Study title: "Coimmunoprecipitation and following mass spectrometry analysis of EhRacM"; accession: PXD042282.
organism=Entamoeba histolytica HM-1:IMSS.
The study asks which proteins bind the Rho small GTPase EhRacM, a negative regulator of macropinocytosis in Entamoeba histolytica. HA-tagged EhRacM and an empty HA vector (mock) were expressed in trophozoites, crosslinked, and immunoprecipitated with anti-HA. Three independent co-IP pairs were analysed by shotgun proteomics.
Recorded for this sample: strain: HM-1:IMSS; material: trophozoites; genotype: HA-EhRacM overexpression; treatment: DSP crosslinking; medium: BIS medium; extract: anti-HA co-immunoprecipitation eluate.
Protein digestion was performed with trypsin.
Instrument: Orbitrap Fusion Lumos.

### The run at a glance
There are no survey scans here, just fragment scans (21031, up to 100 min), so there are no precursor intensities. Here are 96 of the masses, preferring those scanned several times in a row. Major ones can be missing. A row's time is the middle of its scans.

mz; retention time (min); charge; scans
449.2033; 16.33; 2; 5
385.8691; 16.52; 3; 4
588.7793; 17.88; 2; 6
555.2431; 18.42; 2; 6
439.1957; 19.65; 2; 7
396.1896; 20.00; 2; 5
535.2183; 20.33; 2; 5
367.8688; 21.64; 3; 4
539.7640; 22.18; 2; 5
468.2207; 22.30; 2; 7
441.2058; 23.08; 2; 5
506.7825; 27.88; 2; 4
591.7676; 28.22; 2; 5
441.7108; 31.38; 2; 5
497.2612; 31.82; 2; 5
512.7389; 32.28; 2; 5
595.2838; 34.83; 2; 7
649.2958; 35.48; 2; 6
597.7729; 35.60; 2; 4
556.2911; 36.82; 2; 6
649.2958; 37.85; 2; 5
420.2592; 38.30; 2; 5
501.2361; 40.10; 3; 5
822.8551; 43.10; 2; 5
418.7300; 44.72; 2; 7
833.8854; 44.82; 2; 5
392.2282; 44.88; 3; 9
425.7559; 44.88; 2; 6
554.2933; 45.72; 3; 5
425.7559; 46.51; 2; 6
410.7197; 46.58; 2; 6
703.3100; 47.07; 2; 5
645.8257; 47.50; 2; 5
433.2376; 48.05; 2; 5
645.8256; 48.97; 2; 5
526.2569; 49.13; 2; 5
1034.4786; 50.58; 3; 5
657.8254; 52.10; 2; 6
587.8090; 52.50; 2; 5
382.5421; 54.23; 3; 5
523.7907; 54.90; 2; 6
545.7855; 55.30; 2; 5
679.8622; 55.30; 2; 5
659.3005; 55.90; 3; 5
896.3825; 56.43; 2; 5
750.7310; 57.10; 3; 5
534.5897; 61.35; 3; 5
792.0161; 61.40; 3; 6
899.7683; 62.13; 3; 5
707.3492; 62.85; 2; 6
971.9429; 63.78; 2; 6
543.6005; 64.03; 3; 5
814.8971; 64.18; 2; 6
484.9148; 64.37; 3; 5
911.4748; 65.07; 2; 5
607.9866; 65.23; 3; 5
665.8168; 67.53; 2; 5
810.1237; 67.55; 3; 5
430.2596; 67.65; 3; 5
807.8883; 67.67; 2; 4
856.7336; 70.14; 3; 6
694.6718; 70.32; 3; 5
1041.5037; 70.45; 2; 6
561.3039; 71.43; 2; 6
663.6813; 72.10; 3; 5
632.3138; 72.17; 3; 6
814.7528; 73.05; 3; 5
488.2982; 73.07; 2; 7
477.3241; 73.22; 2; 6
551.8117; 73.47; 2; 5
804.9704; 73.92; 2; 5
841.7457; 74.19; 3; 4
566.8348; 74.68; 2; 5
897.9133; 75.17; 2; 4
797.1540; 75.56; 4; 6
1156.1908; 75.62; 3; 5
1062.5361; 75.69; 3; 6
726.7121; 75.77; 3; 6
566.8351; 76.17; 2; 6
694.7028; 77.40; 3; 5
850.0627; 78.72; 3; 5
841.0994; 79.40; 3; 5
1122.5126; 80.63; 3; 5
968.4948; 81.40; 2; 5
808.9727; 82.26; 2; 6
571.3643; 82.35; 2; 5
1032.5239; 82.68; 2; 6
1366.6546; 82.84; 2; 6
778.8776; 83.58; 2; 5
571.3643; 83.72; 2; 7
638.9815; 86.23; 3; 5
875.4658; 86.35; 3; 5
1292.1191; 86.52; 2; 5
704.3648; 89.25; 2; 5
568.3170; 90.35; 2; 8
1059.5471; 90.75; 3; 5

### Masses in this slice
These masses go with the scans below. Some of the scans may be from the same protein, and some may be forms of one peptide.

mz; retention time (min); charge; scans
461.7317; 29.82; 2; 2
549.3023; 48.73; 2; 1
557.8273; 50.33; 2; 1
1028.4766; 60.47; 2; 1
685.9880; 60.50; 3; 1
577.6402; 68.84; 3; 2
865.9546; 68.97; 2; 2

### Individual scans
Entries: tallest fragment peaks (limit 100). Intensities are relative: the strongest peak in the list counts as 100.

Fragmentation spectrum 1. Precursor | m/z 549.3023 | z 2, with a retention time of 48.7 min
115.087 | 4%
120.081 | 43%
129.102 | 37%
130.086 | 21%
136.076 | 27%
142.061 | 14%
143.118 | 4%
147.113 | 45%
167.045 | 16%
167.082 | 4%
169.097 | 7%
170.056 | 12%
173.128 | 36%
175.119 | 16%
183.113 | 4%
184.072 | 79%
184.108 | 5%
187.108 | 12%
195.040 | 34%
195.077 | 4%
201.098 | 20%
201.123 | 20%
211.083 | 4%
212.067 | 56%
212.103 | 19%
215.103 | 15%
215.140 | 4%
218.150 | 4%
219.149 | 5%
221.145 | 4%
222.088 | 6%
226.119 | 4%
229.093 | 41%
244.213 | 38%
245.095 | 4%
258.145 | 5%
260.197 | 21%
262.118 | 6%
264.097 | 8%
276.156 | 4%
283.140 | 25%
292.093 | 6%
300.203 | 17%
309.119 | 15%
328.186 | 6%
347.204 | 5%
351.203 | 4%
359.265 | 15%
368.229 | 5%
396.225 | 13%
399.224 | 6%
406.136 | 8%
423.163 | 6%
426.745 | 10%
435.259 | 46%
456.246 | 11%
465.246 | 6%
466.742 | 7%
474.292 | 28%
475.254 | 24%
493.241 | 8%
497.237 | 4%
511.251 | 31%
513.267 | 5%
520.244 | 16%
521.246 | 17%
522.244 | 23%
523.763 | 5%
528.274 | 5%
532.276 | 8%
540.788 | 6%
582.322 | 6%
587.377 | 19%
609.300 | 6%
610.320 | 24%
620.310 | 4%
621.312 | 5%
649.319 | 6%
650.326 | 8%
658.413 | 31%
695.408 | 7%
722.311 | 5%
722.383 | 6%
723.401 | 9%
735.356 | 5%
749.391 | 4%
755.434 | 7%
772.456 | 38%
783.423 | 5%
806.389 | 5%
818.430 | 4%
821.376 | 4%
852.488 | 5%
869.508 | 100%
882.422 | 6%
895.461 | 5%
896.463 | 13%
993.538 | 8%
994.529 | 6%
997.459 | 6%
Labelled peaks:
y1	147.113
y2	260.197
y3	359.265
y4	474.292
y5	587.377
y6	658.413
y7	772.456
y8	869.508
y8^2+	435.259
b2	229.093
y1-18	129.102
y1-17	130.086
y7-17	755.434
y8-17	852.488
y8-17^2+	426.745
b2-18	211.083
b2-17	212.067
b3-17	309.119
b4-17	423.163
b7-17	722.311
b8-17	821.376
a2	201.098
precursor-17^2+	540.788
internal-PNA	283.140
internal-IDV	328.186
internal-PNAI	396.225
internal-AIDV	399.224
internal-PNAID	511.251
internal-PNAIDV	610.320
Top hit: NNPNAIDVLK
P(correct): 0.99

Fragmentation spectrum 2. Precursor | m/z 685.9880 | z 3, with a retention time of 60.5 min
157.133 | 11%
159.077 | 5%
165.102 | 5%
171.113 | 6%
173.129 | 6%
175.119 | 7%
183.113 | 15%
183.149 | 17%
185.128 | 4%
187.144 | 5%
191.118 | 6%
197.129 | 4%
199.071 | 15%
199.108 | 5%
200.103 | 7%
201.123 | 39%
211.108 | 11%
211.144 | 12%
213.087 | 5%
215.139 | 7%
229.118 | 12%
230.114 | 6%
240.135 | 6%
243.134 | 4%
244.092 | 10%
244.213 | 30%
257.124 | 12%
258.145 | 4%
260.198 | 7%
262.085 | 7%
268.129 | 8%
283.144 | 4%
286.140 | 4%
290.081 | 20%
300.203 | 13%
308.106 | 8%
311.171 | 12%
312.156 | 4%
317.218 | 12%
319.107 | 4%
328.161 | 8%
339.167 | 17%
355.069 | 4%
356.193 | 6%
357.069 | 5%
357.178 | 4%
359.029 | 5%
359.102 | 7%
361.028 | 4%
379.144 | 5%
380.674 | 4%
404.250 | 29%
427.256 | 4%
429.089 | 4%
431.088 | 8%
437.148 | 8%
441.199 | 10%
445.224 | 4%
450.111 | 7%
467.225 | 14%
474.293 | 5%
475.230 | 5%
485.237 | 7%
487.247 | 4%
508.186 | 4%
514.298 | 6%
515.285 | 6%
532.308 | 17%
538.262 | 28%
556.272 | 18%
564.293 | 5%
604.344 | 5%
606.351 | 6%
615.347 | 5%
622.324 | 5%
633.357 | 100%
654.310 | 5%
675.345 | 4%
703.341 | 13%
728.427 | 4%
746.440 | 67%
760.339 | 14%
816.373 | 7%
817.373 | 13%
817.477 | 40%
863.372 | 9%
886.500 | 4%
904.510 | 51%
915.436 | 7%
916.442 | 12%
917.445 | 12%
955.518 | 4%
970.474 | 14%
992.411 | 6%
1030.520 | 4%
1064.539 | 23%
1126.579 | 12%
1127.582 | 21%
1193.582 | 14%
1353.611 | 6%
Labelled peaks:
y2	260.198
y3	317.218
y4	404.250
y5	532.308
y6	633.357
y7	746.440
y8	817.477
y9	904.510
y10	1064.539
y11	1193.582
y12	1353.611
b2	229.118
b3	286.140
b4	357.178
b5	485.237
b6	556.272
b7	703.341
b8	863.372
b9	992.411
y5-18	514.298
y5-17	515.285
y6-18	615.347
y7-18	728.427
y9-18	886.500
b2-18	211.108
b3-18	268.129
b4-18	339.167
b5-18	467.225
b6-18	538.262
a2	201.123
a3	258.145
a7	675.345
internal-AI-28	157.133
internal-SA	159.077
internal-GL	171.113
internal-AI	185.128
internal-IT-28	187.144
internal-IT-18	197.129
internal-AQ	200.103
internal-IT	215.139
internal-TQ	230.114
internal-GAQ	257.124
internal-C[+57.0215]E-28	262.085
internal-C[+57.0215]E	290.081
internal-FC[+57.0215]	308.106
internal-C[+57.0215]SA	319.107
internal-GAQA	328.161
internal-VGAQ	356.193
internal-AFC[+57.0215]	379.144
internal-FC[+57.0215]E	437.148
internal-C[+57.0215]EC[+57.0215]	450.111
internal-AFC[+57.0215]E	508.186
Top hit: EVGAQAFC[+57.0215]EC[+57.0215]SAITQSGLK
P(correct): 0.99

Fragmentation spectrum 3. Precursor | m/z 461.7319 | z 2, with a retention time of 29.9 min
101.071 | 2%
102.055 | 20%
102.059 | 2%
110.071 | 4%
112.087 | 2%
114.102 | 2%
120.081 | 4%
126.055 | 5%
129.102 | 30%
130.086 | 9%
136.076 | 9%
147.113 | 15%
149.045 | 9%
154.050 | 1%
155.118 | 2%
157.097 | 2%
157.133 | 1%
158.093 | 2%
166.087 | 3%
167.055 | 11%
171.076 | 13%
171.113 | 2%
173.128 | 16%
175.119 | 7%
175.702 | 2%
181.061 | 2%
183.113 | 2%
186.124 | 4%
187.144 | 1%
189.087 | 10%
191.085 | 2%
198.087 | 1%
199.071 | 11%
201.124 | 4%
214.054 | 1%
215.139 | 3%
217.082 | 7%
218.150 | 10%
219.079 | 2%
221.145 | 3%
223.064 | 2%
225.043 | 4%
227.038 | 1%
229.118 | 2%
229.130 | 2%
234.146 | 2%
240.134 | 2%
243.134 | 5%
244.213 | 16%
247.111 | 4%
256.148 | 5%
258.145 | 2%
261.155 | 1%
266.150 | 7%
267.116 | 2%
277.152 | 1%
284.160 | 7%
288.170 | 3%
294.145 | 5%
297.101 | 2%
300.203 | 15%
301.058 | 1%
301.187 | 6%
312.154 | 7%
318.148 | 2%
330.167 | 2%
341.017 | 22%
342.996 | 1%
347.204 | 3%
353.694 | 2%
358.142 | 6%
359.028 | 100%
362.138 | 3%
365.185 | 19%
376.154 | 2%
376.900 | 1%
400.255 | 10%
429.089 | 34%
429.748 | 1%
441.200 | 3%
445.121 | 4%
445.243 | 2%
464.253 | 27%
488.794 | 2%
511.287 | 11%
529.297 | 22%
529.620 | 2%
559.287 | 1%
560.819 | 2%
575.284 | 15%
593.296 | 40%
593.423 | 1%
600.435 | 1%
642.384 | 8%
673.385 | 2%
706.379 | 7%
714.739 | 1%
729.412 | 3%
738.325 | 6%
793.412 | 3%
Labelled peaks:
y1	147.113
y2	218.150
y3	365.185
y4	464.253
y5	593.296
y6	706.379
y6^2+	353.694
y7	793.412
b2	217.082
b3	330.167
y1-18	129.102
y1-17	130.086
y2-17	201.124
y3-64	301.187
y4-64	400.255
y5-64	529.297
y5-18	575.284
y6-64	642.384
y7-64	729.412
b2-18	199.071
b3-18	312.154
b4-18	441.200
a1	102.055
a2	189.087
internal-VM[+15.9949]A	318.148
internal-EVM[+15.9949]-18	358.142
internal-EVM[+15.9949]	376.154
Top hit: ESIEVM[+15.9949]AK
P(correct): 0.99

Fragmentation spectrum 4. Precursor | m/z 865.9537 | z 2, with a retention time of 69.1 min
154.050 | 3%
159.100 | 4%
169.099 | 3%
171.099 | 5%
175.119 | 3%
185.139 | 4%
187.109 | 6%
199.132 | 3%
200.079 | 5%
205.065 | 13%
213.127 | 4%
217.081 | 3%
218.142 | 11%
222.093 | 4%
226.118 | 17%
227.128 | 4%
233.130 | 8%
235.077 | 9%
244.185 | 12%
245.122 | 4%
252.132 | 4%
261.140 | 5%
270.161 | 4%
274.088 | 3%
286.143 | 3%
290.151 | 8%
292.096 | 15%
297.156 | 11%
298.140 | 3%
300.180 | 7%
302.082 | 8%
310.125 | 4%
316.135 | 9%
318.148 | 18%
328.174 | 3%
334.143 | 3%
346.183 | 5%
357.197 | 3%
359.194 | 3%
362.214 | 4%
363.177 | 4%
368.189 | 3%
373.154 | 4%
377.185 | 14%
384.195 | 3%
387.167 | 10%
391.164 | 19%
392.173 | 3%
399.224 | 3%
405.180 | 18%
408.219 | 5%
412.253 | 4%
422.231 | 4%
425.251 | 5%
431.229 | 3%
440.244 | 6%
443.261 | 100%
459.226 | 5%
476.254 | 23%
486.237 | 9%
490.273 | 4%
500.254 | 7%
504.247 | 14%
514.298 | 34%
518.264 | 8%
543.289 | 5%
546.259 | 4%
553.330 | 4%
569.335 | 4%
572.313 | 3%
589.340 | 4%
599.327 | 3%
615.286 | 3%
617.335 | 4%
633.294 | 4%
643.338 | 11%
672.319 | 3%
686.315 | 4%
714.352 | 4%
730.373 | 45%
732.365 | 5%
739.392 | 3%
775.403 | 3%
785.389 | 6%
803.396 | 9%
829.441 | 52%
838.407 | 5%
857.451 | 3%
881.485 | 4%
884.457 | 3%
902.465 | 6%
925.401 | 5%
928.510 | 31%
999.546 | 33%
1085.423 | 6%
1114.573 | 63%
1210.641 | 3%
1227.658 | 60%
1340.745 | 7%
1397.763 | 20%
Labelled peaks:
y4	443.261
y5	514.298
y6	643.338
y7	730.373
y8	829.441
y9	928.510
y10	999.546
y11	1114.573
y12	1227.658
y13	1340.745
y14	1397.763
b2	187.109
b3	334.143
b4	391.164
b5	504.247
b6	617.335
b7	732.365
b8	803.396
b9	902.465
y4-18	425.251
y12-17	1210.641
b2-18	169.099
b3-18	316.135
b4-18	373.154
b5-18	486.237
b6-18	599.327
b7-18	714.352
b8-18	785.389
b9-18	884.457
a5	476.254
a6	589.340
a8	775.403
internal-M[+15.9949]G	205.065
internal-SE	217.081
internal-PQ	226.118
internal-SM[+15.9949]	235.077
internal-SM[+15.9949]G	292.096
internal-APQ	297.156
internal-EAP	298.140
internal-M[+15.9949]GL	318.148
internal-GLLD	399.224
internal-SM[+15.9949]GL	405.180
internal-M[+15.9949]GLL	431.229
Top hit: VSM[+15.9949]GLLDAVVSEAPQAK
P(correct): 0.99

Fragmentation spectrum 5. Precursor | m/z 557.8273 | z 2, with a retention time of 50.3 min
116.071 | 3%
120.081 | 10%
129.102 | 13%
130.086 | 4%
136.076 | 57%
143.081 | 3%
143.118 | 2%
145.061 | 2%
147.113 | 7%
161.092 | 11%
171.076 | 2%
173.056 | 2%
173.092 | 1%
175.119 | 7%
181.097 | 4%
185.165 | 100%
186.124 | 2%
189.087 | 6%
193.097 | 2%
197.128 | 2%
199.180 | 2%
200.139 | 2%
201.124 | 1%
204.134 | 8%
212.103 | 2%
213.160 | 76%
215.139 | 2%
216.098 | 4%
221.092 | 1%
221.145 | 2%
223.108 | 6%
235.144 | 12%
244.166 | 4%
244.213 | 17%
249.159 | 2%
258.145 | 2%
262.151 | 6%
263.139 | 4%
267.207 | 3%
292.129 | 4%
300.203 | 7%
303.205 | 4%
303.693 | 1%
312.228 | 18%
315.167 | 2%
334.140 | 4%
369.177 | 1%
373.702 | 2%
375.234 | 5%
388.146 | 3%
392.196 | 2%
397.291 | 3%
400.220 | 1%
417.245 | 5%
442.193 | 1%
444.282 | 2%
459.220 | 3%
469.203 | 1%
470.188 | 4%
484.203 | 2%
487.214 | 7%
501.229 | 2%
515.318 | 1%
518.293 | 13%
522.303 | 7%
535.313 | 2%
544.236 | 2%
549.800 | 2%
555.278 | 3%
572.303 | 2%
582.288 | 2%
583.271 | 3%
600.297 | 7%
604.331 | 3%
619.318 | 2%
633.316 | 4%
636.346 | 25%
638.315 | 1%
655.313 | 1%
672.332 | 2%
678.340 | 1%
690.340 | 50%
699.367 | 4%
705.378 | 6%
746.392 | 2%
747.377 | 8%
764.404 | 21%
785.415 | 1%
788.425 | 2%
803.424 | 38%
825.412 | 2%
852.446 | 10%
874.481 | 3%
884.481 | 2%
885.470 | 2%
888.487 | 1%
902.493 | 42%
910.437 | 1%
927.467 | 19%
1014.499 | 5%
Labelled peaks:
y1	147.113
y2	204.134
y3	303.205
y4	417.245
y5	518.293
y6	633.316
y7	690.340
y8	803.424
y9	902.493
b2	213.160
b3	312.228
y1-18	129.102
y1-17	130.086
y2-18	186.124
y4-17	400.220
y7-18	672.332
y8-18	785.415
y9-18	884.481
y9-17	885.470
a2	185.165
internal-GD-28	145.061
internal-GD	173.056
internal-TN	216.098
internal-TNV	315.167
internal-GDTN	388.146
Top hit: VIVIGDTNVGK
P(correct): 0.99
Further peaks fit a co-eluting peptide: TSYQNFISR (2+), giving y1 175.119, b2 189.087, y2 262.151, y3 375.234, y4 522.303, y5 636.346, y6 764.404, y7 927.467, y8 1014.499

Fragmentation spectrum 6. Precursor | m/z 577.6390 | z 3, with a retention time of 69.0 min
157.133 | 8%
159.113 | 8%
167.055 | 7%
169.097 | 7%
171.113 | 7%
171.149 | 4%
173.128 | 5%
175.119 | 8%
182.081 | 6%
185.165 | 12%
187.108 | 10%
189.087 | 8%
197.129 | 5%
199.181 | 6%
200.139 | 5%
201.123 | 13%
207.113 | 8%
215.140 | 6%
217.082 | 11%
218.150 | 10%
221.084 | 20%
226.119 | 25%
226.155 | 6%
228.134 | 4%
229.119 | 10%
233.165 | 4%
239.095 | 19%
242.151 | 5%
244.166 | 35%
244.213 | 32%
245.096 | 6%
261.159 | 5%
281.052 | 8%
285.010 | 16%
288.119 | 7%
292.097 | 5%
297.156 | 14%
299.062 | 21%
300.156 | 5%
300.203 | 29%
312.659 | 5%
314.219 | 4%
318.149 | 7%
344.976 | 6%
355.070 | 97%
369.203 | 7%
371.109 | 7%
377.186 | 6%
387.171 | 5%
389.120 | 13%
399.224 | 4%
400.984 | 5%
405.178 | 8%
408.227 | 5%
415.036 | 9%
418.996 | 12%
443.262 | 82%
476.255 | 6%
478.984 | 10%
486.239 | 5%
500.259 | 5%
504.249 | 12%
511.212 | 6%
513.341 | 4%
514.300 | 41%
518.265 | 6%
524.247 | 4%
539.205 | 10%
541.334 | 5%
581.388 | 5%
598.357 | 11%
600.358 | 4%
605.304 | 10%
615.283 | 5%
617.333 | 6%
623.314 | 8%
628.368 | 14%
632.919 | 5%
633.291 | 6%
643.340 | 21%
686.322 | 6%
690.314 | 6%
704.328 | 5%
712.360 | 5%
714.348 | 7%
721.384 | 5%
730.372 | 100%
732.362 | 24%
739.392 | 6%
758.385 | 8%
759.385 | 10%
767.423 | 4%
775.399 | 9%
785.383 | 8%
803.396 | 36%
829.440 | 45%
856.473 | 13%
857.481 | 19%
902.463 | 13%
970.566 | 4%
Same neutral mass as scan 4, at another charge and at about the same time. The peaks in common include scan 4's b7, b8, b9, y4, y5, y6, y7 and y8.
Labelled peaks:
y2	218.150
y4	443.262
y5	514.300
y6	643.340
y7	730.372
y8	829.440
b2	187.108
b5	504.249
b6	617.333
b7	732.362
b8	803.396
b9	902.463
y2-18	200.139
y2-17	201.123
y7-18	712.360
b2-18	169.097
b5-18	486.239
b7-18	714.348
b8-18	785.383
a2	159.113
a5	476.255
a8	775.399
internal-SEA	288.119
internal-SM[+15.9949]G	292.097
internal-APQ	297.156
internal-LDA	300.156
internal-M[+15.9949]GL	318.149
internal-GLLD	399.224
internal-SM[+15.9949]GL	405.178
Top hit: VSM[+15.9949]GLLDAVVSEAPQAK
P(correct): 0.99

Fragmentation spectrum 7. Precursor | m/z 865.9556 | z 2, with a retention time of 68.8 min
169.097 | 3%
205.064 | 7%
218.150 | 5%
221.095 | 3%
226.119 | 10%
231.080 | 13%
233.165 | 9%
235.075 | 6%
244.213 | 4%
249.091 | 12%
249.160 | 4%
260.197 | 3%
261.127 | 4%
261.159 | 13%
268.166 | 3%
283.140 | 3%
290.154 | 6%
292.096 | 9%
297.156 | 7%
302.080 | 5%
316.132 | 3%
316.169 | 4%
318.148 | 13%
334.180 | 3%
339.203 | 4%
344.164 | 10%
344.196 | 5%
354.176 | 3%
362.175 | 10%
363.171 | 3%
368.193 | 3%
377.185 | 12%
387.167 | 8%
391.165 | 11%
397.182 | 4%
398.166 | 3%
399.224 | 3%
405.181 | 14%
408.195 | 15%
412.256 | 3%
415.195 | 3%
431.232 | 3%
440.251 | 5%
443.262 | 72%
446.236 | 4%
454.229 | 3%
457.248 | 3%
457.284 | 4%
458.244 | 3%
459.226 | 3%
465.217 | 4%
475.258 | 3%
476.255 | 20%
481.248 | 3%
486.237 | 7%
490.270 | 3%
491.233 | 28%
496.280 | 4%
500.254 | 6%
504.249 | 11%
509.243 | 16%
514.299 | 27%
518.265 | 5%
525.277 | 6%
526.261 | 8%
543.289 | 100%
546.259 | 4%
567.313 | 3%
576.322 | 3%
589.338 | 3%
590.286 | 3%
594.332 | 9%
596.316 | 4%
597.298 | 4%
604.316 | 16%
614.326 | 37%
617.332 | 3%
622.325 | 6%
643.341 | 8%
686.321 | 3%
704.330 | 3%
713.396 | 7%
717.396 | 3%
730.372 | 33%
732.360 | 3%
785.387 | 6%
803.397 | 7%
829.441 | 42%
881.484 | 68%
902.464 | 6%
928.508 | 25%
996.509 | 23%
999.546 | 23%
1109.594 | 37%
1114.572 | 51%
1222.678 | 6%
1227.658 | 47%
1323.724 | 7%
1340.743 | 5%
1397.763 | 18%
Same neutral mass as scan 6, in a different charge state and at about the same time. Recurring here: scan 6's b8, b9, y2, y4, y5, y6, y7 and y8.
Labelled peaks:
y2	218.150
y4	443.262
y5	514.299
y6	643.341
y7	730.372
y8	829.441
y9	928.508
y10	999.546
y11	1114.572
y12	1227.658
y13	1340.743
y14	1397.763
b4	391.165
b5	504.249
b6	617.332
b7	732.360
b8	803.397
b9	902.464
y13-17	1323.724
b2-18	169.097
b3-18	316.132
b5-64	440.251
b5-18	486.237
b8-18	785.387
a4	363.171
a5	476.255
a6	589.338
internal-M[+15.9949]G	205.064
internal-PQ	226.119
internal-SM[+15.9949]	235.075
internal-SM[+15.9949]G	292.096
internal-APQ	297.156
internal-M[+15.9949]GL	318.148
internal-APQA	368.193
internal-GLLD	399.224
internal-SM[+15.9949]GL	405.181
internal-M[+15.9949]GLL	431.232
Top hit: VSM[+15.9949]GLLDAVVSEAPQAK
P(correct): 0.99
Further peaks fit a co-eluting peptide: FLM[+15.9949]TILDPAVAPGQNK (2+), giving b2 261.159, b3 408.195, y4 446.236, b4 509.243, y5 543.289, y6 614.326, b5 622.325, y7 713.396, y9 881.484, y10 996.509, y11 1109.594, y12 1222.678

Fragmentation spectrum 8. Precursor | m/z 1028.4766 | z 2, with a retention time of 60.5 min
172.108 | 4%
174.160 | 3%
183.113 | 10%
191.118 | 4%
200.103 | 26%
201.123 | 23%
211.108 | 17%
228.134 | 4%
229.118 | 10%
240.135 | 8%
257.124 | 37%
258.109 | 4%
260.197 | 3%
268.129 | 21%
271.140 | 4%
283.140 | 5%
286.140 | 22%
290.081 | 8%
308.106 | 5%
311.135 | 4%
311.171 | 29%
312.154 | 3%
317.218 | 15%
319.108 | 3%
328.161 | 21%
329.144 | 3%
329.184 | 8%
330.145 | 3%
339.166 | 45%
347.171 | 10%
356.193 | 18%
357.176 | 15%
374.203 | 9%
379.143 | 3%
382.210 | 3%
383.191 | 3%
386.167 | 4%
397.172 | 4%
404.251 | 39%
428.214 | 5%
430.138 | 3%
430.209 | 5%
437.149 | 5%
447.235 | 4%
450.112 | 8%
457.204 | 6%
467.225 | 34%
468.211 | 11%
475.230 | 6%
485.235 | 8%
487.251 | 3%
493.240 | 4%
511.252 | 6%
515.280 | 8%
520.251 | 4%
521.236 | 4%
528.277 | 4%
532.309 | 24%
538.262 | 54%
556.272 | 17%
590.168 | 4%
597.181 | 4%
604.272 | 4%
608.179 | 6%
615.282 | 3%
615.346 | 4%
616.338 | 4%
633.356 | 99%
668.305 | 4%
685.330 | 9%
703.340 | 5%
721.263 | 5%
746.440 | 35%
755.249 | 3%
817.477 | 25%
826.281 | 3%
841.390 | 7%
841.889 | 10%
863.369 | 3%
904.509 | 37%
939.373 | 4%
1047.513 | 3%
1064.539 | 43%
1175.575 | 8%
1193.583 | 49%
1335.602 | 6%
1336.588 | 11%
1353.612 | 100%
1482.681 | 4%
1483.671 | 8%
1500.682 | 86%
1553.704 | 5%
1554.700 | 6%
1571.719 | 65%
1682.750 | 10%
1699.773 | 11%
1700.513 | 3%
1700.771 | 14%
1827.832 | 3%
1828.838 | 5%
The same neutral mass as scan 2, at another charge and at about the same time. Recurring here: scan 2's y5, y6, y7, y8, y9, y10, y11 and y12.
Labelled peaks:
y2	260.197
y3	317.218
y4	404.251
y5	532.309
y6	633.356
y7	746.440
y8	817.477
y9	904.509
y10	1064.539
y11	1193.583
y12	1353.612
y13	1500.682
y14	1571.719
y15	1699.773
y17	1827.832
b2	229.118
b3	286.140
b4	357.176
b5	485.235
b6	556.272
b7	703.340
b8	863.369
y5-17	515.280
y6-18	615.346
y10-17	1047.513
y11-18	1175.575
y12-18	1335.602
y12-17	1336.588
y12-18^2+	668.305
y13-18	1482.681
y14-18	1553.704
y14-17	1554.700
y15-17	1682.750
y15-18^2+	841.390
b2-18	211.108
b3-18	268.129
b4-18	339.166
b5-18	467.225
b5-17	468.211
b6-18	538.262
b7-18	685.330
a2	201.123
a4	329.184
a6	528.277
internal-AQ-28	172.108
internal-AQ	200.103
internal-VGA	228.134
internal-GAQ	257.124
internal-AQA	271.140
internal-C[+57.0215]E	290.081
internal-FC[+57.0215]	308.106
internal-C[+57.0215]SA	319.108
internal-GAQA	328.161
internal-QAF	347.171
internal-VGAQ	356.193
internal-AFC[+57.0215]	379.143
internal-FC[+57.0215]E	437.149
internal-C[+57.0215]EC[+57.0215]	450.112
internal-FC[+57.0215]EC[+57.0215]	597.181
y15-18^2+ isotope	841.889
y15 isotope	1700.771
y17 isotope	1828.838
Top hit: EVGAQAFC[+57.0215]EC[+57.0215]SAITQSGLK
P(correct): 0.99

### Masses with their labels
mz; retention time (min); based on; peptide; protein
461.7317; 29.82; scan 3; ESIEVM[+15.9949]AK; small monomeric GTPase (C4M3R0)
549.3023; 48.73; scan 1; NNPNAIDVLK; small monomeric GTPase (C4M3R0)
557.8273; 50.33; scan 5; VIVIGDTNVGK; small monomeric GTPase (C4M3R0)
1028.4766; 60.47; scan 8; EVGAQAFC[+57.0215]EC[+57.0215]SAITQSGLK; small monomeric GTPase (C4M3R0)
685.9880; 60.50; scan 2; EVGAQAFC[+57.0215]EC[+57.0215]SAITQSGLK; small monomeric GTPase (C4M3R0)
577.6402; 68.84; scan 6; VSM[+15.9949]GLLDAVVSEAPQAK; small monomeric GTPase (C4M3R0)
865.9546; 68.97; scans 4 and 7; VSM[+15.9949]GLLDAVVSEAPQAK; small monomeric GTPase (C4M3R0)

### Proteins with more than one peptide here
- Scans 1, 2, 3, 4, 5, 6, 7 and 8: 5 peptides of small monomeric GTPase (EHI_146180, C4M3R0). These scans cover residues 6-16, 123-132, 142-168 and 177-193 of its 216 residues.